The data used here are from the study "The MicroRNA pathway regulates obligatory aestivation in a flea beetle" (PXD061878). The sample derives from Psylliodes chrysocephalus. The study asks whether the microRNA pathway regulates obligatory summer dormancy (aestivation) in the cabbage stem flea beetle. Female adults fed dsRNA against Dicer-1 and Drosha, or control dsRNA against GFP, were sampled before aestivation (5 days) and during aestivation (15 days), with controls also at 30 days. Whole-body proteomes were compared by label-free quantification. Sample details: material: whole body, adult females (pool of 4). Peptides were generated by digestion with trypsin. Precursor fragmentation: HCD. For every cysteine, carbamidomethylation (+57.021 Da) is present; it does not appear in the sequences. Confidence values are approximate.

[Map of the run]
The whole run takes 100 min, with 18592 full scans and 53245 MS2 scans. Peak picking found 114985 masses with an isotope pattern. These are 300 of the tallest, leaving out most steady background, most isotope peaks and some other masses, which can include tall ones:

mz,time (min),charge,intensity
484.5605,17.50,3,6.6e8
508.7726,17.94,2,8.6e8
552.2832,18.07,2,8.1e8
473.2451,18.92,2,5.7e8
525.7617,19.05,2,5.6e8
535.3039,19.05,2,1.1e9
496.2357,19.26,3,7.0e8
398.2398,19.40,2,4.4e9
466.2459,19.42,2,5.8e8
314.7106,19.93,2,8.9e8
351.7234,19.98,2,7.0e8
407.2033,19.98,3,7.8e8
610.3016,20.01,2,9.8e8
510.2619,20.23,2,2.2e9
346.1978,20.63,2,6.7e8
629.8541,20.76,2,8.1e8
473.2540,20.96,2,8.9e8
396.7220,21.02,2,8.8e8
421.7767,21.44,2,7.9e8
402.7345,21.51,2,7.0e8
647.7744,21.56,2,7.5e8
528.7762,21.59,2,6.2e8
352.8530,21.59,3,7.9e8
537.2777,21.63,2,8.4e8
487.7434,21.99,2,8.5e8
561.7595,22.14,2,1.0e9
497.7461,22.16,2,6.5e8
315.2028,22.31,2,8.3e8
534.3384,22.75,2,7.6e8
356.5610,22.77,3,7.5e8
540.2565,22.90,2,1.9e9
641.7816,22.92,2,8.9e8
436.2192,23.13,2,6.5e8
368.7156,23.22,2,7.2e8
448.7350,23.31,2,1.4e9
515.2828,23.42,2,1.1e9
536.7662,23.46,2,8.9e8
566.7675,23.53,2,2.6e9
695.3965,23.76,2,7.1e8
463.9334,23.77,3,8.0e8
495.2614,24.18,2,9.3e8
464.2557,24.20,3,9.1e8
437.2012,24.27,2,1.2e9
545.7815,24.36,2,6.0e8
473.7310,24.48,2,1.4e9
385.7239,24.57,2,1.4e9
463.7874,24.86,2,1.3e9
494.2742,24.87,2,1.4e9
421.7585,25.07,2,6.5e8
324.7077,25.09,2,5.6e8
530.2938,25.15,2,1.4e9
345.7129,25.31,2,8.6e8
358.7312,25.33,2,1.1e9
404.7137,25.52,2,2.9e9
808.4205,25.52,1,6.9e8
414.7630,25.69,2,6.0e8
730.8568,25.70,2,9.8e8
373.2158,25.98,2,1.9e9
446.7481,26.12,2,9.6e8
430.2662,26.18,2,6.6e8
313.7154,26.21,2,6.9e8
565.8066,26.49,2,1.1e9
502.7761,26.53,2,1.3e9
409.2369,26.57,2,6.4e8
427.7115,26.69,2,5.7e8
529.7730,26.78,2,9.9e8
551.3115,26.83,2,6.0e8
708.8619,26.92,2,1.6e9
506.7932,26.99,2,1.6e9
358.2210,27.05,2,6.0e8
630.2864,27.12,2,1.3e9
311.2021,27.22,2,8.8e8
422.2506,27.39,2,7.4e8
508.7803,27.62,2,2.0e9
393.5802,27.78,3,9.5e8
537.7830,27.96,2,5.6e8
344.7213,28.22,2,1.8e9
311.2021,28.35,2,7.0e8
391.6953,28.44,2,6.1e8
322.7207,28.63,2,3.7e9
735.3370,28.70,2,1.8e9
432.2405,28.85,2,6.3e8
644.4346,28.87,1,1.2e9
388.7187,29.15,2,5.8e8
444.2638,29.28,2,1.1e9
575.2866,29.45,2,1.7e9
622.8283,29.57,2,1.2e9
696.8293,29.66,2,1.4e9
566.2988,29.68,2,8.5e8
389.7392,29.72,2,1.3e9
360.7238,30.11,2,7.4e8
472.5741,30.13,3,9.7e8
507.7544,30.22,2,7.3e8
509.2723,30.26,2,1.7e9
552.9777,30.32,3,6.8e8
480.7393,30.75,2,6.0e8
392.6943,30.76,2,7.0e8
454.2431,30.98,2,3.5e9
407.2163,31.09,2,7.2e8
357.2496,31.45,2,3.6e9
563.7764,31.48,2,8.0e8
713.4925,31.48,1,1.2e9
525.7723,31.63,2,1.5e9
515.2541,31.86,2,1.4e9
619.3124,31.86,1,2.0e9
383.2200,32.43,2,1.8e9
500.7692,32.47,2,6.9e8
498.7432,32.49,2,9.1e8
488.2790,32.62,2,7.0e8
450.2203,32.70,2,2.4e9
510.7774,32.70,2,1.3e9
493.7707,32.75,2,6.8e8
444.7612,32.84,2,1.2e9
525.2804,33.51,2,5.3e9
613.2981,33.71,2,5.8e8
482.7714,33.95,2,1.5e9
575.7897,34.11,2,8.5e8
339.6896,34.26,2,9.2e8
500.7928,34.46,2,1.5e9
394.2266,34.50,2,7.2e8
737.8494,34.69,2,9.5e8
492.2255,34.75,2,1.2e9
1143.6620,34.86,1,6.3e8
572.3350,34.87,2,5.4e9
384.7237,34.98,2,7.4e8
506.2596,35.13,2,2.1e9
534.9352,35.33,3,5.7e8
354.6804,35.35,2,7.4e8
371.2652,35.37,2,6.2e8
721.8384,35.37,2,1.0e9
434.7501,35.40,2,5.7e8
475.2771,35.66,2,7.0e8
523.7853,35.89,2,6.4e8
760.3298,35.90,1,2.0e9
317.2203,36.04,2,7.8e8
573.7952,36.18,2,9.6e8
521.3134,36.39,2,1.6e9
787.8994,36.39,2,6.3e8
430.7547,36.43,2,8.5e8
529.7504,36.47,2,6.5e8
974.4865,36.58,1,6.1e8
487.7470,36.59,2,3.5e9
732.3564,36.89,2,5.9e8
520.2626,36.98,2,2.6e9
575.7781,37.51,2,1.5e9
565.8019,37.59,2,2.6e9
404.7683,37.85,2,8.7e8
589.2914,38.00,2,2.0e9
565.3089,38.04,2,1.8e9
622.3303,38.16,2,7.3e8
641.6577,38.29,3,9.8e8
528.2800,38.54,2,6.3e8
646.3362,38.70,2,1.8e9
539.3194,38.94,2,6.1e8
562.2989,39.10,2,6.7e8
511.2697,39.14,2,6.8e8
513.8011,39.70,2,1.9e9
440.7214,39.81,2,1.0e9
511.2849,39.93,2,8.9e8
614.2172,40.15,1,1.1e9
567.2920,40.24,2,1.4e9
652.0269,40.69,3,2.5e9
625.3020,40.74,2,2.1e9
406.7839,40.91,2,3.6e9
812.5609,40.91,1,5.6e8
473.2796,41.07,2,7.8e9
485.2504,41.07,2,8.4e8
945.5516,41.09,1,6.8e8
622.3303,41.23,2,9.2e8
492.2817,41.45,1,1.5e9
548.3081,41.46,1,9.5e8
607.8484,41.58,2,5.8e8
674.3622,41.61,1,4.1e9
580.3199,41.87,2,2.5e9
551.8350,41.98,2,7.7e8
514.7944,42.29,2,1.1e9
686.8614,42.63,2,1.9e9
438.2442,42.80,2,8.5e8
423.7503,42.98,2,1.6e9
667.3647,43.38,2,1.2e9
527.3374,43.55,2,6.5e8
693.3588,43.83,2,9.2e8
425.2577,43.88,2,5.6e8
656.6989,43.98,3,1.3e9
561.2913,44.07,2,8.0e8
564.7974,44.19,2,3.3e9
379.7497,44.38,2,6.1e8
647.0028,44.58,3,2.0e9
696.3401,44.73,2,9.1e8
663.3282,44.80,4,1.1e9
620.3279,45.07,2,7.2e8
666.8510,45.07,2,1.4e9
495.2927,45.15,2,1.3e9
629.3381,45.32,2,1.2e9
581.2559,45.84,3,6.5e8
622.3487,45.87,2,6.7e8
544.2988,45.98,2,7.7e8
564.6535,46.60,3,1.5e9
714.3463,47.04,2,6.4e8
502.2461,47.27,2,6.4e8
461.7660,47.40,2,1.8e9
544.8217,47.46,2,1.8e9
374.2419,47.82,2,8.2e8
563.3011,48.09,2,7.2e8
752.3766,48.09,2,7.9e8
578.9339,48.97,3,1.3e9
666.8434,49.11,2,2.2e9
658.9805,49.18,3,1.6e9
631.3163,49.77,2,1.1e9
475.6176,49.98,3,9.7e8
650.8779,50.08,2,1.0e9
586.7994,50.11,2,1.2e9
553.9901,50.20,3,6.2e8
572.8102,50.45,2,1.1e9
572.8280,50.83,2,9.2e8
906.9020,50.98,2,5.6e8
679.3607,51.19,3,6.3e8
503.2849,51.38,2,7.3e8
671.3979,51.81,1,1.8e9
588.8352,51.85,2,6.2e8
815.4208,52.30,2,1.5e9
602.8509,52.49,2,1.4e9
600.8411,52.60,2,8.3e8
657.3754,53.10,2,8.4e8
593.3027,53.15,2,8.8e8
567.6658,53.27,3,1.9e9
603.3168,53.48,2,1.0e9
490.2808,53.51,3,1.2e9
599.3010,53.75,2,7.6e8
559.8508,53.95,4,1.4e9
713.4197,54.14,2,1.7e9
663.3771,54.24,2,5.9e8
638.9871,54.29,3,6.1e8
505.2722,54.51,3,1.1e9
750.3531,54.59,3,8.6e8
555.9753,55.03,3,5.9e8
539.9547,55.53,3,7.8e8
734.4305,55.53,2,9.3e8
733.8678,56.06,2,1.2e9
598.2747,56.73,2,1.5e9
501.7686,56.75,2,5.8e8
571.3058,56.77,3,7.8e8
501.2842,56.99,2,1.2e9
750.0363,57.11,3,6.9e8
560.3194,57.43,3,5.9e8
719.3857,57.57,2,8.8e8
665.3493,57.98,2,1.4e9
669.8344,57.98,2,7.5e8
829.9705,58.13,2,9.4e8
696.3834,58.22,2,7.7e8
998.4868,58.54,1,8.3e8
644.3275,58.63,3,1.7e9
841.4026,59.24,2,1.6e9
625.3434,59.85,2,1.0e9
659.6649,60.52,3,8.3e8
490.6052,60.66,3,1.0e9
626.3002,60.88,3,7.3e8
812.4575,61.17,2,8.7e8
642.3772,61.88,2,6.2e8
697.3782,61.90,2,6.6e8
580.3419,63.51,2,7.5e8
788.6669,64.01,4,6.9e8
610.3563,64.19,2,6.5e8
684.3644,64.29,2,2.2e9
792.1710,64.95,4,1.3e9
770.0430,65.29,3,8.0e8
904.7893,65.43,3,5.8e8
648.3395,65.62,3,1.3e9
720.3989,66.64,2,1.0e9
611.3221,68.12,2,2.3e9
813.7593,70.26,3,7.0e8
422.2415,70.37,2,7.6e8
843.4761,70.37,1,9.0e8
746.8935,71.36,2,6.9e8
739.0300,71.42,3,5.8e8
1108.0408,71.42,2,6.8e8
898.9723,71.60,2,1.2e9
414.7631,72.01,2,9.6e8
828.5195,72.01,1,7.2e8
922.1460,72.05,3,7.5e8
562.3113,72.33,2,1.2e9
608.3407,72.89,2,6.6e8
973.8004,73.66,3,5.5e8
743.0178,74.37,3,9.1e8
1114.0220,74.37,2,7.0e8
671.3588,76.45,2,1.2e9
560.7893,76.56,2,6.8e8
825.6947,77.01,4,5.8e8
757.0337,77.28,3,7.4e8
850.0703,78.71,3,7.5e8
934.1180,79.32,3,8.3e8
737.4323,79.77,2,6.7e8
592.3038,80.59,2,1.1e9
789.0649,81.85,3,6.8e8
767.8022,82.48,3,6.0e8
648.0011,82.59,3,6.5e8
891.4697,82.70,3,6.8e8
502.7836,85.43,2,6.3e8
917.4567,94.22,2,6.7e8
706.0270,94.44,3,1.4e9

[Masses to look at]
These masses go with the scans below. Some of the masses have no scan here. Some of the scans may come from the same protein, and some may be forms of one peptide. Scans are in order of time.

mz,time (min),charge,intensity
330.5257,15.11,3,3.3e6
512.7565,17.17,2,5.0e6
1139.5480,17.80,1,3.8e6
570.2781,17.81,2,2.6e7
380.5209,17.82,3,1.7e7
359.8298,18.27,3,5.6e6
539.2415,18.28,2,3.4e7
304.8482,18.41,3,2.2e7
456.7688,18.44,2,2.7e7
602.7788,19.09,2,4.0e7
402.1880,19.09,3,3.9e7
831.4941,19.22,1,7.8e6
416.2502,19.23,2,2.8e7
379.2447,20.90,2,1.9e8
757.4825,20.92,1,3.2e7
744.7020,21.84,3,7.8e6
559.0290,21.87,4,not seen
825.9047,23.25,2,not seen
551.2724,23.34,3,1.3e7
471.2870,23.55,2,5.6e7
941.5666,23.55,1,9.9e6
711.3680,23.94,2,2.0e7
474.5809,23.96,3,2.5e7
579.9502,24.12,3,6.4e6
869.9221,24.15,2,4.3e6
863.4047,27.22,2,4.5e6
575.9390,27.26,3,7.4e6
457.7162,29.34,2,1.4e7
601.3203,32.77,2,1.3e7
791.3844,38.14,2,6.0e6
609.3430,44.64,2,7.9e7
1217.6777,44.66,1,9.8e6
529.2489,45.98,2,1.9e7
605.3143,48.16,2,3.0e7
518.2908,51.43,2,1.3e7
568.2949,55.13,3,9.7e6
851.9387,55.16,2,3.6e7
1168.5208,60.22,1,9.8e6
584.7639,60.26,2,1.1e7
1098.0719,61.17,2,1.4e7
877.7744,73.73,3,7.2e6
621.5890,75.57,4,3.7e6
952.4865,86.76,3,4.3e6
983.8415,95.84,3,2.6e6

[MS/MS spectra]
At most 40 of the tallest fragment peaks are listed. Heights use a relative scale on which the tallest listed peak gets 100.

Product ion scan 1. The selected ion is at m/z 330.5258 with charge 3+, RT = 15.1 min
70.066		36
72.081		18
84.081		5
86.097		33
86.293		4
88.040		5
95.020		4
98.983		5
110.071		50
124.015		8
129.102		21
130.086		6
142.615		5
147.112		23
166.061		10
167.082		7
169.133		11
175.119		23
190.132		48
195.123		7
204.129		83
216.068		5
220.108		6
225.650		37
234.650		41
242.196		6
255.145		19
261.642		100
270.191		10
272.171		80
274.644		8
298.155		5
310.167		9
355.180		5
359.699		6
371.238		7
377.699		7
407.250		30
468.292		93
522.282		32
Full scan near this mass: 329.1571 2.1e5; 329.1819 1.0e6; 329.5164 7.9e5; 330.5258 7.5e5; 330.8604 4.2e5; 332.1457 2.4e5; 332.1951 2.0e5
Best match: RIHDPVPR (very high, 99%)
Protein: Uncharacterized protein (PSYICH_LOCUS8518, A0A9P0GG61)
Annotation:
- 70.07: imm(P)
- 72.08: imm(V)
- 86.10: imm(L/I)
- 88.04: imm(D)
- 110.07: imm(H)
- 175.12: y1+
- 195.12: b3-H2O++
- 204.13: b3++
- 234.65: y4++
- 242.20: a2+
- 255.15: y2-NH3+
- 261.64: b4++
- 270.19: b2+
- 272.17: y2+
- 310.17: b5++
- 359.70: b6++
- 371.24: y3+
- 407.25: b3+
- 468.29: y4+
- 522.28: b4+

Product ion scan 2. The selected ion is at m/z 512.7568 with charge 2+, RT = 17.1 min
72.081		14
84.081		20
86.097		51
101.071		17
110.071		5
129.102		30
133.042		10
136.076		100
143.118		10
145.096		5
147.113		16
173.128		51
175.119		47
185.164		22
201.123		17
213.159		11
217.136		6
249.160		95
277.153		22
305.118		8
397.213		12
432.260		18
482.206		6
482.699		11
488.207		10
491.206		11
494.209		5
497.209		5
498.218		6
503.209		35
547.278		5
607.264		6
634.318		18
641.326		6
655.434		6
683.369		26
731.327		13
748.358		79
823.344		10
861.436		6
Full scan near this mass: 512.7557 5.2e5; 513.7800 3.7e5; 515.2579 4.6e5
Best match: YLNSDSAVR (very high, 99%)
Protein: Uncharacterized protein (PSYICH_LOCUS8518, A0A9P0GG61)
Annotation:
- 72.08: imm(V)
- 86.10: imm(L/I)
- 136.08: imm(Y)
- 175.12: y1+
- 249.16: a2+
- 277.15: b2+
- 432.26: y4+
- 547.28: y5+
- 634.32: y6+
- 731.33: y7-NH3+
- 748.36: y7+
- 861.44: y8+

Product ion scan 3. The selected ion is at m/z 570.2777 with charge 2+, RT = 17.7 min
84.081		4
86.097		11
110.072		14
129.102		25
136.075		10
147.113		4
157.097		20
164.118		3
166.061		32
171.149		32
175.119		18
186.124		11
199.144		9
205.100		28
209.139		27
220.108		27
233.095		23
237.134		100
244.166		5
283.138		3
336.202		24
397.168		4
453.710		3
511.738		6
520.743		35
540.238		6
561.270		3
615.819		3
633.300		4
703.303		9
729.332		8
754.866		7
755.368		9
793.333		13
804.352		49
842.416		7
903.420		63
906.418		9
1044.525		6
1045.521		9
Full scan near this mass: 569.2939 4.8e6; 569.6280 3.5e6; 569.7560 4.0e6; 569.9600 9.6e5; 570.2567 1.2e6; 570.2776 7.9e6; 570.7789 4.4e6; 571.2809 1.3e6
Best match: VHVTYSYDR (very high, 99%)
Protein: Uncharacterized protein (PSYICH_LOCUS8518, A0A9P0GG61)
Annotation:
- 110.07: imm(H)
- 136.08: imm(Y)
- 175.12: y1+
- 209.14: a2+
- 237.13: b2+
- 336.20: b3+
- 511.74: y8-H2O++
- 520.74: y8++
- 540.24: y4+
- 561.27: prec-H2O++
- 703.30: y5+
- 804.35: y6+
- 903.42: y7+

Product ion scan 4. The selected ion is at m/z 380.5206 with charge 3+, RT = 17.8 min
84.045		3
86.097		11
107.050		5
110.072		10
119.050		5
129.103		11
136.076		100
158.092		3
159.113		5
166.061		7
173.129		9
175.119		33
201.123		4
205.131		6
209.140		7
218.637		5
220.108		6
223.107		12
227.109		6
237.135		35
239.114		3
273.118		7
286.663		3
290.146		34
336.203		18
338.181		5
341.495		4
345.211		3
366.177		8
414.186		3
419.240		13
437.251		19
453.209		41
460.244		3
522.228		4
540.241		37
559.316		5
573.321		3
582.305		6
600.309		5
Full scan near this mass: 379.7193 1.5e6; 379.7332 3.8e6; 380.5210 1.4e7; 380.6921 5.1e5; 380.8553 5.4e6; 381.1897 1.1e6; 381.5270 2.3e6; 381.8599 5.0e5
Same neutral mass as scan 3, in a different charge state and at about the same time. The peaks in common include that scan's b2+, b3+, y1+ and y4+.
Best match: VHVTYSYDR (very high, 99%)
Protein: Uncharacterized protein (PSYICH_LOCUS8518, A0A9P0GG61)
Annotation:
- 110.07: imm(H)
- 136.08: imm(Y)
- 158.09: y1-NH3+
- 173.13: int VT-CO
- 175.12: y1+
- 201.12: int VT
- 209.14: a2+
- 227.11: y3++
- 237.14: b2+
- 273.12: y2-NH3+
- 290.15: y2+
- 336.20: b3+
- 338.18: int HVT
- 419.24: b4-H2O+
- 437.25: b4+
- 453.21: y3+
- 522.23: y4-H2O+
- 540.24: y4+
- 582.31: b5-H2O+
- 600.31: b5+

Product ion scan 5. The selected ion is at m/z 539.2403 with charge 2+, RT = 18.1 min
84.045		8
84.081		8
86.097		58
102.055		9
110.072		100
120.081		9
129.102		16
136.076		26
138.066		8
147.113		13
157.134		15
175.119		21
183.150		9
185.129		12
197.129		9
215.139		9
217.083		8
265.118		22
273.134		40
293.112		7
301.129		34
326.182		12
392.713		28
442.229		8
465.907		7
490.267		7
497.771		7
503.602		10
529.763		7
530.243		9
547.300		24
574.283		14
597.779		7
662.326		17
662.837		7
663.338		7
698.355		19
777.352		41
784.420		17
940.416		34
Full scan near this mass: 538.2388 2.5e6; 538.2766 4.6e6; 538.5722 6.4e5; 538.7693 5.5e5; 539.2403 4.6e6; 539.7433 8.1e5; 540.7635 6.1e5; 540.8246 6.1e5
Best match: HYDDGFPAR (very high, 99%)
Protein: Uncharacterized protein (PSYICH_LOCUS8518, A0A9P0GG61)
Annotation:
- 110.07: imm(H)
- 120.08: imm(F)
- 136.08: imm(Y)
- 175.12: y1+
- 273.13: a2+
- 301.13: b2+
- 326.18: y3-NH3+
- 547.30: y5+
- 662.33: y6+
- 777.35: y7+
- 940.42: y8+

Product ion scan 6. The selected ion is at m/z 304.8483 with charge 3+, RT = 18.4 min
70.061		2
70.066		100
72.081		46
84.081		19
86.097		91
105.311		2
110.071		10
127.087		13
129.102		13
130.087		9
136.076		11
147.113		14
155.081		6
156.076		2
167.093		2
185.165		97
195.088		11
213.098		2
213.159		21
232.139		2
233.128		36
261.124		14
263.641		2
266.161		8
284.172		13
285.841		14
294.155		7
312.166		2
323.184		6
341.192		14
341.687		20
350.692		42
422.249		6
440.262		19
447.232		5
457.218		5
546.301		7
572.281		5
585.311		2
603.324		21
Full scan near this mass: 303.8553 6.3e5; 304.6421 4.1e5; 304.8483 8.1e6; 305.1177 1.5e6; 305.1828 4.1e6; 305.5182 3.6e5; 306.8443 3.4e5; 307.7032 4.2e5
Best match: LVPYVGHK (very high, 98%)
Protein: Uncharacterized protein (PSYICH_LOCUS8518, A0A9P0GG61)
Annotation:
- 70.07: imm(P)
- 72.08: imm(V)
- 84.08: imm(K-NH3)
- 86.10: imm(L/I)
- 110.07: imm(H)
- 129.10: y1-H2O+
- 130.09: y1-NH3+
- 136.08: imm(Y)
- 147.11: y1+
- 167.09: int GH-CO
- 185.17: a2+
- 195.09: int GH
- 213.16: b2+
- 233.13: int PY-CO
- 261.12: int PY
- 266.16: y2-H2O+
- 284.17: y2+
- 294.16: int VGH
- 323.18: y3-H2O+
- 341.19: y3+
- 350.69: y6++
- 422.25: y4-H2O+
- 440.26: y4+
- 457.22: int YVGH
- 603.32: y5+

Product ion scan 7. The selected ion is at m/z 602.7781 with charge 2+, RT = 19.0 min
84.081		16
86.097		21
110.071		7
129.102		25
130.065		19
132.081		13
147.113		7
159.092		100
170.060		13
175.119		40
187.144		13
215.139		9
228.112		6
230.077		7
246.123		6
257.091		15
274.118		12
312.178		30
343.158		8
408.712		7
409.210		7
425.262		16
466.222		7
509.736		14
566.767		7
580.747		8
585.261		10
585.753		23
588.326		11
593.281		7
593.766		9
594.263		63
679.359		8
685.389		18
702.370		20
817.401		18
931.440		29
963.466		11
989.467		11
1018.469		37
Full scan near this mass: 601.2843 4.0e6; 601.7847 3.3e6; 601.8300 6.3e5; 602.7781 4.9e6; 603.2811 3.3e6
Best match: WSNDNYIHR (very high, 99%)
Protein: Uncharacterized protein (PSYICH_LOCUS8518, A0A9P0GG61)
Annotation:
- 86.10: imm(L/I)
- 110.07: imm(H)
- 159.09: imm(W)
- 175.12: y1+
- 230.08: int ND
- 246.12: a2+
- 274.12: b2+
- 312.18: y2+
- 425.26: y3+
- 466.22: y7++
- 509.74: y8++
- 588.33: y4+
- 594.26: prec-NH3++
- 702.37: y5+
- 817.40: y6+
- 931.44: y7+
- 1018.47: y8+

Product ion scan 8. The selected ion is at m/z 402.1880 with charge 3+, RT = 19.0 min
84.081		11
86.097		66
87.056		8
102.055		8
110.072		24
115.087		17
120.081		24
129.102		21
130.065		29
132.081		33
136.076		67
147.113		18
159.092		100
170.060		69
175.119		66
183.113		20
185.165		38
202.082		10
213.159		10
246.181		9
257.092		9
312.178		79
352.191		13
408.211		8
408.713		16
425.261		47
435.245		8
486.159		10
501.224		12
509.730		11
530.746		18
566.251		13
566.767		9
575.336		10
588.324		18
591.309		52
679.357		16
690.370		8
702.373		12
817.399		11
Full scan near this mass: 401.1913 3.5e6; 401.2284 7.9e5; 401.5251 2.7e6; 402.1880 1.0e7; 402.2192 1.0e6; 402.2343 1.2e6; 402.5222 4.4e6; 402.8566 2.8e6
The same neutral mass as scan 7, at another charge and at about the same time. Shared peaks include scan 7's y1+, y2+, y3+, y4+, y5+ and y6+.
Best match: WSNDNYIHR (very high, 99%)
Protein: Uncharacterized protein (PSYICH_LOCUS8518, A0A9P0GG61)
Annotation:
- 86.10: imm(L/I)
- 87.06: imm(N)
- 110.07: imm(H)
- 136.08: imm(Y)
- 159.09: imm(W)
- 175.12: y1+
- 202.08: int SN
- 312.18: y2+
- 425.26: y3+
- 486.16: b4-NH3+
- 501.22: y8-NH3++
- 588.32: y4+
- 702.37: y5+
- 817.40: y6+

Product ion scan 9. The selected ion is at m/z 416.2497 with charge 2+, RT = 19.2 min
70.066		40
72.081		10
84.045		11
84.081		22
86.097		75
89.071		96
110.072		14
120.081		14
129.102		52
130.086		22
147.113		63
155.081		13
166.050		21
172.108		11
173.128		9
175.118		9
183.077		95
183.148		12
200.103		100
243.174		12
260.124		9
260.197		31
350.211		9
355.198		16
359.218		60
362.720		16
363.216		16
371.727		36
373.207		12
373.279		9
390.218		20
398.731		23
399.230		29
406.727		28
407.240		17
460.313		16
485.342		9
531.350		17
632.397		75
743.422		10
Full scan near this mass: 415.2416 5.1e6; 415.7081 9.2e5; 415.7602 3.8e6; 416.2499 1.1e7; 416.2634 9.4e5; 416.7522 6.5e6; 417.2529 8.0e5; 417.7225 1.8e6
Best match: AQTASLLK (very high, 99%)
Protein: Uncharacterized protein (PSYICH_LOCUS8518, A0A9P0GG61)
Annotation:
- 84.05: imm(Q-NH3)
- 84.08: imm(K-NH3)
- 86.10: imm(L/I)
- 129.10: y1-H2O+
- 130.09: y1-NH3+
- 147.11: y1+
- 172.11: a2+
- 183.08: b2-NH3+
- 200.10: b2+
- 260.12: int TAS
- 260.20: y2+
- 371.73: y7-H2O++
- 373.21: int TASL
- 373.28: y3+
- 460.31: y4+
- 531.35: y5+
- 632.40: y6+
- 743.42: y7-NH3+

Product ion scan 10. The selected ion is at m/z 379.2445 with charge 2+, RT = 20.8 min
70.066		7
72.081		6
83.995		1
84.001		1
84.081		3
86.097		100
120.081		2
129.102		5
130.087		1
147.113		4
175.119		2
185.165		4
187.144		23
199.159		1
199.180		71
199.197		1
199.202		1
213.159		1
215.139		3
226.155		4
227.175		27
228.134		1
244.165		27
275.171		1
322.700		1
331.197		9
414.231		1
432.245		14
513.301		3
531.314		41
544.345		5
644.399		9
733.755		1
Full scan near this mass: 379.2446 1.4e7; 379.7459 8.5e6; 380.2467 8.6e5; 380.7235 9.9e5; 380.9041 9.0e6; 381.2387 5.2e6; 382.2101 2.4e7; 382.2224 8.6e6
Best match: LLVTSPK (very high, 99%)
Protein: Uncharacterized protein (PSYICH_LOCUS8518, A0A9P0GG61)
Annotation:
- 70.07: imm(P)
- 72.08: imm(V)
- 84.08: imm(K-NH3)
- 86.10: imm(L/I)
- 129.10: y1-H2O+
- 130.09: y1-NH3+
- 147.11: y1+
- 185.17: int LV-CO
- 199.18: a2+
- 213.16: int LV
- 226.16: y2-H2O+
- 227.18: b2+
- 244.17: y2+
- 322.70: y6++
- 331.20: y3+
- 414.23: y4-H2O+
- 432.25: y4+
- 513.30: y5-H2O+
- 531.31: y5+
- 644.40: y6+

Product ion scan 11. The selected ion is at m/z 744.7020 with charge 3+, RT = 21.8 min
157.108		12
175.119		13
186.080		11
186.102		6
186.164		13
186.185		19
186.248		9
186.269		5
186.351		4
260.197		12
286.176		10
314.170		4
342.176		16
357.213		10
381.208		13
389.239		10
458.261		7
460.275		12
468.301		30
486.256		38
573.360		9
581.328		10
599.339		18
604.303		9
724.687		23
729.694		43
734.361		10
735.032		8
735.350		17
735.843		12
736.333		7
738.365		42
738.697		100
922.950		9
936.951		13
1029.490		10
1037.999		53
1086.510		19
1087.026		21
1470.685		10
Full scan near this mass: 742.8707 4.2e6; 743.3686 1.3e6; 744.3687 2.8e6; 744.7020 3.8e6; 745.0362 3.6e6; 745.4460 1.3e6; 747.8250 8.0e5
Best match: RPYSTRPTVSSYTMSGTPSR as its M+1 isotope (high, 90%)
Protein: Uncharacterized protein (PSYICH_LOCUS8518, A0A9P0GG61)
Annotation:
- 157.11: y1-H2O+
- 175.12: y1+
- 342.18: y3-NH3+
- 381.21: b6++
- 604.30: y6+
- 735.35: y7+
- 735.84: y14++
- 738.37: prec-H2O+++
- 738.70: prec-NH3+++
- 936.95: b17++
- 1029.49: y19-NH3++
- 1038.00: y19++
- 1086.51: y10+
- 1470.69: y14+

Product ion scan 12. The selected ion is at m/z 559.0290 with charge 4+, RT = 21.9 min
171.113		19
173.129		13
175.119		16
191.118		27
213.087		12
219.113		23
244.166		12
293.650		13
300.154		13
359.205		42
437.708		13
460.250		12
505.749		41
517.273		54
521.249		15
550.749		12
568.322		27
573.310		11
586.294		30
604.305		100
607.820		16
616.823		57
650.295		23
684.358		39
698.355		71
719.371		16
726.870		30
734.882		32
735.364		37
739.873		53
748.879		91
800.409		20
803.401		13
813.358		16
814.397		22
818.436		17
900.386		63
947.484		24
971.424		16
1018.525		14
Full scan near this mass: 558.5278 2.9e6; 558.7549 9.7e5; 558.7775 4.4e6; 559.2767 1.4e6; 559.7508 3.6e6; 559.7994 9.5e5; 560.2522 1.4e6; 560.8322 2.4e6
Best match: RPYSTRPTVSSYTMSGTPSR as its M+2 isotope (high, 90%)
Protein: Uncharacterized protein (PSYICH_LOCUS8518, A0A9P0GG61)
Annotation:
- 175.12: y1+
- 293.65: y6-H2O++
- 359.21: y3+
- 460.25: y4+
- 517.27: y5+
- 573.31: b10++
- 586.29: y6-H2O+
- 604.31: y6+
- 607.82: b11-H2O++
- 616.82: b11++
- 698.36: b12++
- 739.87: b13-H2O++
- 748.88: b13++
- 814.40: b14++

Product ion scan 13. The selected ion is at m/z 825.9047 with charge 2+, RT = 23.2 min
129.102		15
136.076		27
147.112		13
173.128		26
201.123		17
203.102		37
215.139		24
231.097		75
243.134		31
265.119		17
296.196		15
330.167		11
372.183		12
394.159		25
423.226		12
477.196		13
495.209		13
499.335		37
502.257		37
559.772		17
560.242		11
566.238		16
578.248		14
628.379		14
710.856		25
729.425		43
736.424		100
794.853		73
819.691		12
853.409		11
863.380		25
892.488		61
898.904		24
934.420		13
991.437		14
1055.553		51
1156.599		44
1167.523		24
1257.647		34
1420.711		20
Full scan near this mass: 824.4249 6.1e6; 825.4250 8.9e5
Best match: TEYTTYYTEPVRK (very high, 99%)
Protein: Uncharacterized protein (PSYICH_LOCUS8518, A0A9P0GG61)
Annotation:
- 129.10: y1-H2O+
- 136.08: imm(Y)
- 147.11: y1+
- 203.10: a2+
- 231.10: b2+
- 265.12: int YT
- 394.16: b3+
- 477.20: b4-H2O+
- 495.21: b4+
- 499.34: y4+
- 578.25: b5-H2O+
- 628.38: y5+
- 710.86: y11++
- 729.43: y6+
- 892.49: y7+
- 1055.55: y8+
- 1156.60: y9+
- 1257.65: y10+
- 1420.71: y11+

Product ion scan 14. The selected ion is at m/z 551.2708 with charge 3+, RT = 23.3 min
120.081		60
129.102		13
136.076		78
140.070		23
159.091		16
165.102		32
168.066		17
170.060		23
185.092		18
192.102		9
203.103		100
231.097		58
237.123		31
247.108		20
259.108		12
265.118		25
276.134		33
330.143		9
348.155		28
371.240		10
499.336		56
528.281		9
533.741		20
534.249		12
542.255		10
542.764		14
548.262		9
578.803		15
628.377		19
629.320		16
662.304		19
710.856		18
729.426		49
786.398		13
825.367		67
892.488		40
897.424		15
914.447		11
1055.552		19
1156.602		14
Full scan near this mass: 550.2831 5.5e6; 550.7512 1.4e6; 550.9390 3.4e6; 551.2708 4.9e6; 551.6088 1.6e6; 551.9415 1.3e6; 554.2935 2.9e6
Best match: TEYTTYYTEPVRK as its M+1 isotope (very high, 99%)
Protein: Uncharacterized protein (PSYICH_LOCUS8518, A0A9P0GG61)
Annotation:
- 129.10: y1-H2O+
- 136.08: imm(Y)
- 203.10: a2+
- 231.10: b2+
- 237.12: int YT-CO
- 247.11: int YT-H2O
- 265.12: int YT
- 499.34: y4+
- 528.28: y8++
- 578.80: y9++
- 628.38: y5+
- 629.32: y10++
- 710.86: y11++
- 729.43: y6+
- 892.49: y7+
- 1055.55: y8+
- 1156.60: y9+

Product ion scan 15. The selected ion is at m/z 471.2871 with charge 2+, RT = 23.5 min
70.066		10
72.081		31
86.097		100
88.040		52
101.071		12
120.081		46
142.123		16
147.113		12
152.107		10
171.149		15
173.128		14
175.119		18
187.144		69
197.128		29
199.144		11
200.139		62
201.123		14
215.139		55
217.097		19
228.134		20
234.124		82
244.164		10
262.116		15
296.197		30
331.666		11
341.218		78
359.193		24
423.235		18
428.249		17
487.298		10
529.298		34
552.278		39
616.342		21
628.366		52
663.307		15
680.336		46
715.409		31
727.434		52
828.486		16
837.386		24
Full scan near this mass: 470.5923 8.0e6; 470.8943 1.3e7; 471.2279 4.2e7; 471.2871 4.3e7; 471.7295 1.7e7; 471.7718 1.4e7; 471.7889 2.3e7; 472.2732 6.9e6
Best match: LTVVTSPPK (very high, 99%)
Protein: Uncharacterized protein (PSYICH_LOCUS8518, A0A9P0GG61)
Annotation:
- 70.07: imm(P)
- 72.08: imm(V)
- 86.10: imm(L/I)
- 147.11: y1+
- 171.15: int VV-CO
- 173.13: int TV-CO
- 187.14: a2+
- 197.13: b2-H2O+
- 199.14: int VV
- 201.12: int TV
- 215.14: b2+
- 244.16: y2+
- 296.20: b3-H2O+
- 341.22: y3+
- 428.25: y4+
- 529.30: y5+
- 628.37: y6+
- 727.43: y7+
- 828.49: y8+

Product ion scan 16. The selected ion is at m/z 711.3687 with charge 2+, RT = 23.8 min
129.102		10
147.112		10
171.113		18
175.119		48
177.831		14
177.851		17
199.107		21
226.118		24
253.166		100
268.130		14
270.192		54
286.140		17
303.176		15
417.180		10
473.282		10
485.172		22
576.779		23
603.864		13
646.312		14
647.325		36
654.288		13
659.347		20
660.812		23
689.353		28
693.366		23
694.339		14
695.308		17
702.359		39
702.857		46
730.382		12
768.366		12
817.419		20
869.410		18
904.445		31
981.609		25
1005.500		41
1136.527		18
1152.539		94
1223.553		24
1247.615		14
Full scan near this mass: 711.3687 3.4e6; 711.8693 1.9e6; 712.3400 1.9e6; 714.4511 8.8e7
Best match: LRPWTGYSATNR (high, 90%)
Protein: Uncharacterized protein (PSYICH_LOCUS8518, A0A9P0GG61)
Annotation:
- 175.12: y1+
- 253.17: b2-NH3+
- 270.19: b2+
- 576.78: y10++
- 646.31: y11-NH3++
- 702.36: prec-H2O++
- 702.86: prec-NH3++
- 768.37: y7+
- 869.41: y8+
- 1152.54: y10+
- 1247.62: b11+

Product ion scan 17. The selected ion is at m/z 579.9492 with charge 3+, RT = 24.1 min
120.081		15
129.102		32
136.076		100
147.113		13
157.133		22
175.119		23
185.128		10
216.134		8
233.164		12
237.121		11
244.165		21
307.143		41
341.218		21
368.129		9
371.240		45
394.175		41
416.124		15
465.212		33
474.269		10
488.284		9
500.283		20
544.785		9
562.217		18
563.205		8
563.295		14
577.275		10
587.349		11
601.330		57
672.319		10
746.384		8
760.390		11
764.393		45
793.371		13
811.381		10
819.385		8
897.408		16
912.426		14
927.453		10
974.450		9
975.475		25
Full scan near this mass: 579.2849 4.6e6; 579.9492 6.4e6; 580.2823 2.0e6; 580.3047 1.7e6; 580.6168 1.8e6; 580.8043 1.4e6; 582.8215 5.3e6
Best match: SKTEYTTYYTEPVR (very high, 99%)
Protein: Uncharacterized protein (PSYICH_LOCUS8518, A0A9P0GG61)
Annotation:
- 136.08: imm(Y)
- 175.12: y1+
- 216.13: b2+
- 371.24: y3+
- 500.28: y4+
- 601.33: y5+
- 746.38: y6-H2O+
- 764.39: y6+
- 793.37: b7-H2O+
- 811.38: b7+
- 927.45: y7+
- 974.45: b8+

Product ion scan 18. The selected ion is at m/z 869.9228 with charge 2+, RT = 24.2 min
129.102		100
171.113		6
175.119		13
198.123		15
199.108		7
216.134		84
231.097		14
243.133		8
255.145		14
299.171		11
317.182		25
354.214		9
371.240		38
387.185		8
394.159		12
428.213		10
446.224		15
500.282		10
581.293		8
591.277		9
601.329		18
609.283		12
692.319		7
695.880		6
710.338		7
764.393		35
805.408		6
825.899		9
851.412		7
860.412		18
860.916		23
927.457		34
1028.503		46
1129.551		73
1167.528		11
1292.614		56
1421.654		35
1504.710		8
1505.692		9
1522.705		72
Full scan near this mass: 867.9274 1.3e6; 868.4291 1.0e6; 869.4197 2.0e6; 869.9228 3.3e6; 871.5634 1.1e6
Best match: SKTEYTTYYTEPVR as its M+1 isotope (very high, 99%)
Protein: Uncharacterized protein (PSYICH_LOCUS8518, A0A9P0GG61)
Annotation:
- 175.12: y1+
- 198.12: b2-H2O+
- 199.11: b2-NH3+
- 216.13: b2+
- 231.10: int TE
- 299.17: b3-H2O+
- 317.18: b3+
- 354.21: y3-NH3+
- 371.24: y3+
- 394.16: int TEY
- 428.21: b4-H2O+
- 446.22: b4+
- 500.28: y4+
- 581.29: a5+
- 591.28: b5-H2O+
- 601.33: y5+
- 609.28: b5+
- 692.32: b6-H2O+
- 710.34: b6+
- 764.39: y6+
- 825.90: y13++
- 860.41: prec-H2O++
- 860.92: prec-H2O++ M+1
- 927.46: y7+
- 1028.50: y8+
- 1129.55: y9+
- 1292.61: y10+
- 1421.65: y11+
- 1522.71: y12+

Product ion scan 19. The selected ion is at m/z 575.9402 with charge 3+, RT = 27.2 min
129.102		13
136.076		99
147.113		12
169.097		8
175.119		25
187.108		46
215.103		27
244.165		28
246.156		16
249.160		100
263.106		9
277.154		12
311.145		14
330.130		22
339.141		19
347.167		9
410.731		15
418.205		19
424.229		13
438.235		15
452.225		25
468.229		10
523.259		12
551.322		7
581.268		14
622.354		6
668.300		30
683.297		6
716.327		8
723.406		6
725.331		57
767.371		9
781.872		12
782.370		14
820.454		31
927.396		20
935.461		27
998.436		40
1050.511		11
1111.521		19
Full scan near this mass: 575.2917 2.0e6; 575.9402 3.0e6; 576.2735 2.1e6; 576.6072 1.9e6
Best match: YIGSGHLACVSYAGDR (very high, 99%)
Protein: Uncharacterized protein (PSYICH_LOCUS8518, A0A9P0GG61)
Annotation:
- 136.08: imm(Y)
- 169.10: int VS-H2O
- 175.12: y1+
- 187.11: int VS
- 249.16: a2+
- 277.15: b2+
- 339.14: int GSGH
- 347.17: y3+
- 418.21: y4+
- 581.27: y5+
- 668.30: y6+
- 716.33: y14-H2O++
- 725.33: y14++
- 767.37: y7+
- 781.87: y15++
- 782.37: y15++ M+1
- 927.40: y8+
- 998.44: y9+
- 1111.52: y10+

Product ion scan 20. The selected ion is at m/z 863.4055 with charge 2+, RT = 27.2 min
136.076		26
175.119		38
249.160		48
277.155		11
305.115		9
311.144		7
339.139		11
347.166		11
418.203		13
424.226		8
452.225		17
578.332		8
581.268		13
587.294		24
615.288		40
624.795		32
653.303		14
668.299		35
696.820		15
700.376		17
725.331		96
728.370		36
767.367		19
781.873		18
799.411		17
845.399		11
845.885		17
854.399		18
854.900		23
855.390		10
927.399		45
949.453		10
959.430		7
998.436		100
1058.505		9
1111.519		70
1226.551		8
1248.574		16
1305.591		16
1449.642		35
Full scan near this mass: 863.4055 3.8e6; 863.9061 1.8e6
Same neutral mass as scan 19, at another charge and at about the same time. The peaks in common include scan 19's y5+, y6+, y7+, y8+, y9+, y10+, y14++ and y15++.
Best match: YIGSGHLACVSYAGDR (very high, 99%)
Protein: Uncharacterized protein (PSYICH_LOCUS8518, A0A9P0GG61)
Annotation:
- 136.08: imm(Y)
- 175.12: y1+
- 249.16: a2+
- 277.16: b2+
- 339.14: int GSGH
- 347.17: y3+
- 418.20: y4+
- 581.27: y5+
- 587.29: a6+
- 615.29: b6+
- 624.80: y11++
- 653.30: y12++
- 668.30: y6+
- 696.82: y13++
- 700.38: a7+
- 725.33: y14++
- 728.37: b7+
- 767.37: y7+
- 781.87: y15++
- 799.41: b8+
- 854.40: prec-H2O++
- 854.90: prec-NH3++
- 927.40: y8+
- 959.43: b9+
- 998.44: y9+
- 1058.51: b10+
- 1111.52: y10+
- 1248.57: y11+
- 1305.59: y12+
- 1449.64: y14+

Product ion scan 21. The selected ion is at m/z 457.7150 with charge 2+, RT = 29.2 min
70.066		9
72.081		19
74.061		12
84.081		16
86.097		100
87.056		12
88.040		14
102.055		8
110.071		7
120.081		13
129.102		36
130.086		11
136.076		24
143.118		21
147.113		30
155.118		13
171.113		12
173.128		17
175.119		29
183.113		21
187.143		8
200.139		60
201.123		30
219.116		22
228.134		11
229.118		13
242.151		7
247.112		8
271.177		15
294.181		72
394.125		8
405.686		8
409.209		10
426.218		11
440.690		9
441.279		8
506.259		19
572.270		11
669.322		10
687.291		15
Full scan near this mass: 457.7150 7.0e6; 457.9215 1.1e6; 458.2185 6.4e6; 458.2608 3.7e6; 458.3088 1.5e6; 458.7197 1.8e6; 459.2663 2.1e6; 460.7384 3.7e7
Best match: NLDYDFK (high, 90%)
Protein: Uncharacterized protein (PSYICH_LOCUS8518, A0A9P0GG61)
Annotation:
- 84.08: imm(K-NH3)
- 86.10: imm(L/I)
- 87.06: a1+
- 88.04: imm(D)
- 120.08: imm(F)
- 129.10: y1-H2O+
- 130.09: y1-NH3+
- 136.08: imm(Y)
- 147.11: y1+
- 200.14: a2+
- 201.12: int LD-CO
- 228.13: b2+
- 229.12: int LD
- 294.18: y2+
- 394.13: int DYD
- 409.21: y3+
- 572.27: y4+
- 687.29: y5+

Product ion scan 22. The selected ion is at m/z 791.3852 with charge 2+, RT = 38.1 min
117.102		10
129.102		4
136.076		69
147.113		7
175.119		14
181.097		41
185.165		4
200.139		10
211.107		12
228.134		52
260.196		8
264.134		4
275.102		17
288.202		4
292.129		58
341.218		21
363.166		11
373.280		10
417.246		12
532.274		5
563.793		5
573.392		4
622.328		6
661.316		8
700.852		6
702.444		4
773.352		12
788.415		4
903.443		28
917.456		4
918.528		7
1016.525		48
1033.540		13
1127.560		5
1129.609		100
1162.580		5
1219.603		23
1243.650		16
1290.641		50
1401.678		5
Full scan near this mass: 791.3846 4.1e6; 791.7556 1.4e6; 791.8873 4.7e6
Best match: YQAGEDSEESILLK (very high, 99%)
Protein: EF-hand domain-containing protein (PSYICH_LOCUS5232, A0A9P0CU40)
Annotation:
- 129.10: y1-H2O+
- 136.08: imm(Y)
- 147.11: y1+
- 260.20: y2+
- 264.13: a2+
- 275.10: b2-NH3+
- 292.13: b2+
- 363.17: b3+
- 373.28: y3+
- 573.39: y5+
- 700.85: y13-H2O++
- 702.44: y6+
- 1033.54: y9+
- 1162.58: y10+
- 1219.60: y11+
- 1290.64: y12+
- 1401.68: y13-NH3+

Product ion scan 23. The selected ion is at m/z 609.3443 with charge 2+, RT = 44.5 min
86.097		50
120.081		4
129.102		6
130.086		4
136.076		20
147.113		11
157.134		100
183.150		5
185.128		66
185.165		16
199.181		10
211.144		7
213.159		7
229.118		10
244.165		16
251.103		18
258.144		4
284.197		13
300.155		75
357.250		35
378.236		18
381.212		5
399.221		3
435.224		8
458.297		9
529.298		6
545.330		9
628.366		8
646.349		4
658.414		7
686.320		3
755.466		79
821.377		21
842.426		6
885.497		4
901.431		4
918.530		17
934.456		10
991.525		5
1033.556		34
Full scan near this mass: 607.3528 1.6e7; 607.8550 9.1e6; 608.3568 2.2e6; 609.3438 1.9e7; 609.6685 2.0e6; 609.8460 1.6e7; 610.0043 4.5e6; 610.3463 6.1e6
Best match: ALDYPLSTPIK (very high, 99%)
Protein: Uncharacterized protein (PSYICH_LOCUS8518, A0A9P0GG61)
Annotation:
- 86.10: imm(L/I)
- 129.10: y1-H2O+
- 130.09: y1-NH3+
- 136.08: imm(Y)
- 147.11: y1+
- 157.13: a2+
- 183.15: int PL-CO
- 185.13: b2+
- 211.14: int PL
- 229.12: int LD
- 300.16: b3+
- 357.25: y3+
- 378.24: y7++
- 399.22: int PLST
- 458.30: y4+
- 545.33: y5+
- 658.41: y6+
- 755.47: y7+
- 918.53: y8+
- 1033.56: y9+

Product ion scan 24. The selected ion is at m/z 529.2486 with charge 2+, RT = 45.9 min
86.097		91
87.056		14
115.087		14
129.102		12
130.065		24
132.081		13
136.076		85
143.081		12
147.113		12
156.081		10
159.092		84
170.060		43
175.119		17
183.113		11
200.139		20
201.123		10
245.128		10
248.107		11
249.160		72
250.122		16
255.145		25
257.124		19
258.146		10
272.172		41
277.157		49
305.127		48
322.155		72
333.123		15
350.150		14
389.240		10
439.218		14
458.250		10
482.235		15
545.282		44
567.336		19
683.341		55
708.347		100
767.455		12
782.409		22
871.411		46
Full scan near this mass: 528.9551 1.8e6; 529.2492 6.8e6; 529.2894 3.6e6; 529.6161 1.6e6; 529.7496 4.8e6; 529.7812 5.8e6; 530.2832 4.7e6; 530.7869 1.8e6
Best match: WYYSWPR (very high, 99%)
Protein: Uncharacterized protein (PSYICH_LOCUS8518, A0A9P0GG61)
Annotation:
- 136.08: imm(Y)
- 159.09: imm(W)
- 175.12: y1+
- 255.15: y2-NH3+
- 272.17: y2+
- 322.16: a2+
- 350.15: b2+
- 458.25: y3+
- 545.28: y4+
- 708.35: y5+
- 871.41: y6+

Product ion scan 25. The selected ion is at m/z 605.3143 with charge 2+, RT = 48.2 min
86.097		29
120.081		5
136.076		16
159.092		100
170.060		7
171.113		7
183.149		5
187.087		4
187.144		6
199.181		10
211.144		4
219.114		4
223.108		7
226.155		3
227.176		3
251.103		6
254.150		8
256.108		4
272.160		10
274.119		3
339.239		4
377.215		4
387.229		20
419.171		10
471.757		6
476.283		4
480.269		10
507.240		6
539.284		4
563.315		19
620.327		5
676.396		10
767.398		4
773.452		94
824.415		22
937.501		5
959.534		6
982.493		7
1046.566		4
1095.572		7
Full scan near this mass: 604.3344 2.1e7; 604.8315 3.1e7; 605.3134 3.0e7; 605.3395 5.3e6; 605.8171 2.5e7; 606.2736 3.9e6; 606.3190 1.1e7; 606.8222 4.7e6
Best match: YSWPLSVTTR (very high, 99%)
Protein: Uncharacterized protein (PSYICH_LOCUS8518, A0A9P0GG61)
Annotation:
- 86.10: imm(L/I)
- 136.08: imm(Y)
- 159.09: imm(W)
- 183.15: int PL-CO
- 211.14: int PL
- 223.11: a2+
- 251.10: b2+
- 256.11: int SW-H2O
- 274.12: int SW
- 377.22: y3+
- 387.23: y7++
- 419.17: b3-H2O+
- 471.76: y8-NH3++
- 476.28: y4+
- 480.27: y8++
- 563.32: y5+
- 676.40: y6+
- 773.45: y7+
- 959.53: y8+
- 1046.57: y9+

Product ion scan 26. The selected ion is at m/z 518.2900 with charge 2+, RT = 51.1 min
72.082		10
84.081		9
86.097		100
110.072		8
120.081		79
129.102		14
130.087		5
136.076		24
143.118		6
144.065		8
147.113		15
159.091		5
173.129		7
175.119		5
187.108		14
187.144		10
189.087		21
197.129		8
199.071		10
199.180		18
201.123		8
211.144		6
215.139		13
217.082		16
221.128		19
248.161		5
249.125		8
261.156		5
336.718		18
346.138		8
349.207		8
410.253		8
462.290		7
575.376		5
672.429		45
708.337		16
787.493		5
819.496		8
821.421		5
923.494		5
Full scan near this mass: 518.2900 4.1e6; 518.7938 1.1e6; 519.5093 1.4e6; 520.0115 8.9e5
Best match: DTFPLLTTK (very high, 99%)
Protein: Thymidylate synthase (PSYICH_LOCUS6536, A0A9P0GDT3)
Annotation:
- 84.08: imm(K-NH3)
- 86.10: imm(L/I)
- 120.08: imm(F)
- 129.10: y1-H2O+
- 130.09: y1-NH3+
- 147.11: y1+
- 187.14: int LT-CO
- 189.09: a2+
- 197.13: int LT-H2O
- 199.07: b2-H2O+
- 211.14: int PL
- 215.14: int LT
- 217.08: b2+
- 221.13: int TF-CO
- 248.16: y2+
- 249.13: int TF
- 336.72: y6++
- 346.14: b3-H2O+
- 349.21: y3+
- 410.25: y7++
- 462.29: y4+
- 575.38: y5+
- 672.43: y6+
- 819.50: y7+

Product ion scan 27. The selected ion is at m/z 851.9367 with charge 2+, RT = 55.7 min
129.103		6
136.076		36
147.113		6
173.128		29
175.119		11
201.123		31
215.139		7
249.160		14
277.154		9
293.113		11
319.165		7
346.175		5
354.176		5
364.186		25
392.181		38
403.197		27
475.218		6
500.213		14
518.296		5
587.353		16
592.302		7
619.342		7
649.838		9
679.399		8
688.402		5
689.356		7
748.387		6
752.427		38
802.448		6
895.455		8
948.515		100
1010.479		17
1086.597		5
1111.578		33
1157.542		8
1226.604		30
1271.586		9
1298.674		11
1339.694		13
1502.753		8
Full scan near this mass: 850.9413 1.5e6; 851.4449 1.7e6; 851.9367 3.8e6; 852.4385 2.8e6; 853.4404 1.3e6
Best match: TVYLDYPYTPTTLR (very high, 99%)
Protein: Uncharacterized protein (PSYICH_LOCUS8518, A0A9P0GG61)
Annotation:
- 136.08: imm(Y)
- 173.13: a2+
- 175.12: y1+
- 201.12: b2+
- 215.14: int TL
- 249.16: int YL-CO
- 277.15: int YL
- 346.18: b3-H2O+
- 364.19: b3+
- 392.18: int YLD
- 587.35: y5+
- 592.30: b5+
- 688.40: y6+
- 948.52: y8+
- 1111.58: y9+
- 1226.60: y10+
- 1339.69: y11+
- 1502.75: y12+

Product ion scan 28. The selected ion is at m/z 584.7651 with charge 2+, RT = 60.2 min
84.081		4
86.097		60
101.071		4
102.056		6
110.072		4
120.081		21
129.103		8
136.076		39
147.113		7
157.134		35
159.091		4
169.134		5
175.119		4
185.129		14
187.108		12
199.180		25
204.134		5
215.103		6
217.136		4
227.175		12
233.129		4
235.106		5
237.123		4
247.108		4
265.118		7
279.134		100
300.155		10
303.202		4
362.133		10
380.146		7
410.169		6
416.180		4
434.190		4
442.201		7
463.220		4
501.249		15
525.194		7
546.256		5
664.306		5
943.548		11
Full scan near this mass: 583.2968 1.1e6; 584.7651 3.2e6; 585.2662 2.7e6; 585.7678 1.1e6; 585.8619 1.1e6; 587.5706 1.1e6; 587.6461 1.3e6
Best match: ALDYTYYPY (very high, 99%)
Protein: Uncharacterized protein (PSYICH_LOCUS8518, A0A9P0GG61)
Annotation:
- 86.10: imm(L/I)
- 136.08: imm(Y)
- 157.13: a2+
- 185.13: b2+
- 237.12: int YT-CO
- 247.11: int YT-H2O
- 265.12: int YT
- 279.13: y2+
- 300.16: b3+
- 362.13: int DYT-H2O
- 380.15: int DYT
- 442.20: y3+
- 463.22: b4+
- 546.26: b5-H2O+

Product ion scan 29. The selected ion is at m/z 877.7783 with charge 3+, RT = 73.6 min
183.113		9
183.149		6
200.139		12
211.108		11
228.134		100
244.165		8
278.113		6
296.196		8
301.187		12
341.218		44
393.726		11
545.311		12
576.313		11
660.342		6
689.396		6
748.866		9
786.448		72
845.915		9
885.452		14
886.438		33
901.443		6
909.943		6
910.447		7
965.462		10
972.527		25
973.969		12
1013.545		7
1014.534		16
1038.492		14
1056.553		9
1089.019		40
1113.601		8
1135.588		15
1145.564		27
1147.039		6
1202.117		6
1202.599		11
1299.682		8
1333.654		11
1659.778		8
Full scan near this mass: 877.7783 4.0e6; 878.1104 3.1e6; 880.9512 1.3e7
Best match: YYRPLSLYYNYYWPLSSLNR (high, 90%)
Protein: Uncharacterized protein (PSYICH_LOCUS8518, A0A9P0GG61)
Annotation:
- 393.73: y7++
- 576.31: y5+
- 689.40: y6+
- 748.87: b11++
- 786.45: y7+
- 972.53: y8+
- 1056.55: b8+
- 1135.59: y9+
- 1202.60: b9-NH3+
- 1333.65: b10+
- 1659.78: b12+

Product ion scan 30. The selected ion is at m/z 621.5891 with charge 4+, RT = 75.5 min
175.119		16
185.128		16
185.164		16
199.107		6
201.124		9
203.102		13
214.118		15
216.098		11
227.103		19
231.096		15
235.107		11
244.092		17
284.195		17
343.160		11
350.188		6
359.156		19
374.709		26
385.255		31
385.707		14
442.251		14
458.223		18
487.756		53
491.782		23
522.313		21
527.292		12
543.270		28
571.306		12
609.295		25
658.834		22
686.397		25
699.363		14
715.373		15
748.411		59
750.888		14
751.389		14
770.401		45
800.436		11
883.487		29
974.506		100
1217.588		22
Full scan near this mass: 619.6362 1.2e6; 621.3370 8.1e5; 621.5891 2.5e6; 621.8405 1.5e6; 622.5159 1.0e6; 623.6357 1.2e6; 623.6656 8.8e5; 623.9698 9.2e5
Best match: TEQVIQALVALVNEPEPEHPLR as its M+1 isotope (very high, 99%)
Protein: Ubiquitin-conjugating enzyme E2-18 kDa (PSYICH_LOCUS10683, A0A9P0GHR3)
Annotation:
- 175.12: y1+
- 185.13: int AL
- 199.11: int EP-CO
- 203.10: a2+
- 214.12: int VN
- 216.10: int NE-CO
- 227.10: int EP
- 231.10: b2+
- 244.09: int NE
- 284.20: int ALV
- 343.16: int VNE
- 359.16: b3+
- 374.71: y6++
- 385.26: y3+
- 458.22: b4+
- 487.76: y8++
- 522.31: y4+
- 543.27: y9-H2O++
- 571.31: b5+
- 609.30: y10++
- 658.83: y11++
- 699.36: b6+
- 715.37: y12++
- 748.41: y6+
- 750.89: y13++
- 751.39: y13++ M+1
- 770.40: b7+
- 800.44: y14++
- 883.49: b8+
- 974.51: y8+
- 1217.59: y10+

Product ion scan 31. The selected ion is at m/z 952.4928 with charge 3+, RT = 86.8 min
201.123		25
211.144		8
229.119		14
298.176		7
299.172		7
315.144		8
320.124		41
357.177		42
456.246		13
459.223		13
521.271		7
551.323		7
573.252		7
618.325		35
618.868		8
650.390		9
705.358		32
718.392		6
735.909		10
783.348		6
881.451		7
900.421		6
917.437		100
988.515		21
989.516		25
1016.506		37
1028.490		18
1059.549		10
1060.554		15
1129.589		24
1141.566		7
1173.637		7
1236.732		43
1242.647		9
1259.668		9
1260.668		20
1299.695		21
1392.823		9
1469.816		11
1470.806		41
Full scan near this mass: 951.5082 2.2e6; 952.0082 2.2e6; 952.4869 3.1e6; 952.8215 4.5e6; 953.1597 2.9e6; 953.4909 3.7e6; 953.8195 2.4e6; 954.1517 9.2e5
Best match: DIQVDETNILTWQGLIVPDSPPYNK (high, 90%)
Protein: Ubiquitin-conjugating enzyme E2-18 kDa (PSYICH_LOCUS10683, A0A9P0GHR3)
Annotation:
- 201.12: a2+
- 229.12: b2+
- 299.17: int QGL
- 315.14: int WQ
- 357.18: b3+
- 456.25: b4+
- 459.22: y8++
- 521.27: y4+
- 618.33: y5+
- 705.36: y6+
- 783.35: b7-H2O+
- 917.44: y8+
- 1016.51: y9+
- 1028.49: b9+
- 1129.59: y10+
- 1141.57: b10+
- 1299.70: y12+

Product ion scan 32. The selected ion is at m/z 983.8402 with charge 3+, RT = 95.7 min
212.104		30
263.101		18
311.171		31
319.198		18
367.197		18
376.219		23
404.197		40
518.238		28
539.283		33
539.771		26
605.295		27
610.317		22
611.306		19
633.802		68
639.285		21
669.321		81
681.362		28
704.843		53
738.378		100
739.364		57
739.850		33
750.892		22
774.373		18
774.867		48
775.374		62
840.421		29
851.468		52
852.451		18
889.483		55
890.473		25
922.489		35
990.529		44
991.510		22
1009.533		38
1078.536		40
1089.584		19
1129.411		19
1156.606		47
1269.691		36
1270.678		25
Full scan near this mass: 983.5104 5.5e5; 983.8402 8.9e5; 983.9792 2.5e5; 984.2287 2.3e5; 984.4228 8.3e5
Best match: NPVYGPFFGVMGAASAIIFSALGAAYGTAK as its M+1 isotope (very high, 98%)
Protein: V-type proton ATPase proteolipid subunit (PSYICH_LOCUS14462, A0A9P0D9N8)
Annotation:
- 212.10: b2+
- 311.17: b3+
- 319.20: y3+
- 376.22: y4+
- 539.28: y5+
- 610.32: y6+
- 681.36: y7+
- 738.38: y8+
- 775.37: b7+
- 851.47: y9+
- 922.49: y10+
- 991.51: y11-H2O+
- 1009.53: y11+
- 1078.54: b10+
- 1156.61: y12+
- 1269.69: y13+

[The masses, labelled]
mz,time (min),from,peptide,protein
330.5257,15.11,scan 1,RIHDPVPR,Uncharacterized protein (A0A9P0GG61)
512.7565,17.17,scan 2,YLNSDSAVR,Uncharacterized protein (A0A9P0GG61)
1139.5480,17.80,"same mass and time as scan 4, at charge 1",VHVTYSYDR,Uncharacterized protein (A0A9P0GG61)
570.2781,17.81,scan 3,VHVTYSYDR,Uncharacterized protein (A0A9P0GG61)
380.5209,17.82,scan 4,VHVTYSYDR,Uncharacterized protein (A0A9P0GG61)
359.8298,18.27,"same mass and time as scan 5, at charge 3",HYDDGFPAR,Uncharacterized protein (A0A9P0GG61)
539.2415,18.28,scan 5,HYDDGFPAR,Uncharacterized protein (A0A9P0GG61)
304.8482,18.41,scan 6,LVPYVGHK,Uncharacterized protein (A0A9P0GG61)
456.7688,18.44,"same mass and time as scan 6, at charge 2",LVPYVGHK,Uncharacterized protein (A0A9P0GG61)
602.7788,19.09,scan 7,WSNDNYIHR,Uncharacterized protein (A0A9P0GG61)
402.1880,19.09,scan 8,WSNDNYIHR,Uncharacterized protein (A0A9P0GG61)
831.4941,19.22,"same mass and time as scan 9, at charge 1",AQTASLLK,Uncharacterized protein (A0A9P0GG61)
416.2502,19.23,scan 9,AQTASLLK,Uncharacterized protein (A0A9P0GG61)
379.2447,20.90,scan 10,LLVTSPK,Uncharacterized protein (A0A9P0GG61)
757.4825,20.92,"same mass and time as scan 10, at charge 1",LLVTSPK,Uncharacterized protein (A0A9P0GG61)
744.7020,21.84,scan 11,RPYSTRPTVSSYTMSGTPSR as its M+1 isotope,Uncharacterized protein (A0A9P0GG61)
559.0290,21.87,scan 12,RPYSTRPTVSSYTMSGTPSR as its M+2 isotope,Uncharacterized protein (A0A9P0GG61)
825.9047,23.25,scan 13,TEYTTYYTEPVRK,Uncharacterized protein (A0A9P0GG61)
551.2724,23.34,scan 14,TEYTTYYTEPVRK as its M+1 isotope,Uncharacterized protein (A0A9P0GG61)
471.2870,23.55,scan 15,LTVVTSPPK,Uncharacterized protein (A0A9P0GG61)
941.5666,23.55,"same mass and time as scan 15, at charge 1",LTVVTSPPK,Uncharacterized protein (A0A9P0GG61)
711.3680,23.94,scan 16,LRPWTGYSATNR,Uncharacterized protein (A0A9P0GG61)
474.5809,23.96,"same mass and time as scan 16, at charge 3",LRPWTGYSATNR,Uncharacterized protein (A0A9P0GG61)
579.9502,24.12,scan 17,SKTEYTTYYTEPVR,Uncharacterized protein (A0A9P0GG61)
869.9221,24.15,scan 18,SKTEYTTYYTEPVR as its M+1 isotope,Uncharacterized protein (A0A9P0GG61)
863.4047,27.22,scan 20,YIGSGHLACVSYAGDR,Uncharacterized protein (A0A9P0GG61)
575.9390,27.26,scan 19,YIGSGHLACVSYAGDR,Uncharacterized protein (A0A9P0GG61)
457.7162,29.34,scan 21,NLDYDFK,Uncharacterized protein (A0A9P0GG61)
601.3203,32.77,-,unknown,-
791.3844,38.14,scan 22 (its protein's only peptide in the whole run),YQAGEDSEESILLK,EF-hand domain-containing protein (A0A9P0CU40) (rests on one peptide)
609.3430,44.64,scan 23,ALDYPLSTPIK,Uncharacterized protein (A0A9P0GG61)
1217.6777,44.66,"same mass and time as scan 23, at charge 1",ALDYPLSTPIK,Uncharacterized protein (A0A9P0GG61)
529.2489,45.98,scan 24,WYYSWPR,Uncharacterized protein (A0A9P0GG61)
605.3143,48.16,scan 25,YSWPLSVTTR,Uncharacterized protein (A0A9P0GG61)
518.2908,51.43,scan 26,DTFPLLTTK,Thymidylate synthase (A0A9P0GDT3)
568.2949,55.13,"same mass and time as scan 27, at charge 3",TVYLDYPYTPTTLR,Uncharacterized protein (A0A9P0GG61)
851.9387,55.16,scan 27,TVYLDYPYTPTTLR,Uncharacterized protein (A0A9P0GG61)
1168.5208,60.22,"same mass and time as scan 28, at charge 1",ALDYTYYPY,Uncharacterized protein (A0A9P0GG61)
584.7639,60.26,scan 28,ALDYTYYPY,Uncharacterized protein (A0A9P0GG61)
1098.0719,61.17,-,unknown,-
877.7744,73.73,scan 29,YYRPLSLYYNYYWPLSSLNR,Uncharacterized protein (A0A9P0GG61)
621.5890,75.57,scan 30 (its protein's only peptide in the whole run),TEQVIQALVALVNEPEPEHPLR as its M+1 isotope,Ubiquitin-conjugating enzyme E2-18 kDa (A0A9P0GHR3) (rests on one peptide)
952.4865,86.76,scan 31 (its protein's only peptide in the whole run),DIQVDETNILTWQGLIVPDSPPYNK,Ubiquitin-conjugating enzyme E2-18 kDa (A0A9P0GHR3) (rests on one peptide)
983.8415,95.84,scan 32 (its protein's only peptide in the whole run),NPVYGPFFGVMGAASAIIFSALGAAYGTAK as its M+1 isotope,V-type proton ATPase proteolipid subunit (A0A9P0D9N8) (rests on one peptide)

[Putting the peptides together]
- Scans 1, 2, 3, 4, 5, 6, 7, 8, 9, 10, 11, 12, 13, 14, 15, 16, 17, 18, 19, 20, 21, 23, 24, 25, 27, 28 and 29: 21 peptides of Uncharacterized protein (PSYICH_LOCUS8518, A0A9P0GG61). These scans cover residues 12-31, 42-58, 60-68, 88-108, 143-149, 190-196, 208-241, 245-264, 307-322 and 326-391 of its 888 residues.
- Scans 30 and 31: 2 peptides of Ubiquitin-conjugating enzyme E2-18 kDa (PSYICH_LOCUS10683, A0A9P0GHR3). These scans cover residues 24-48 and 101-122 of its 154 residues.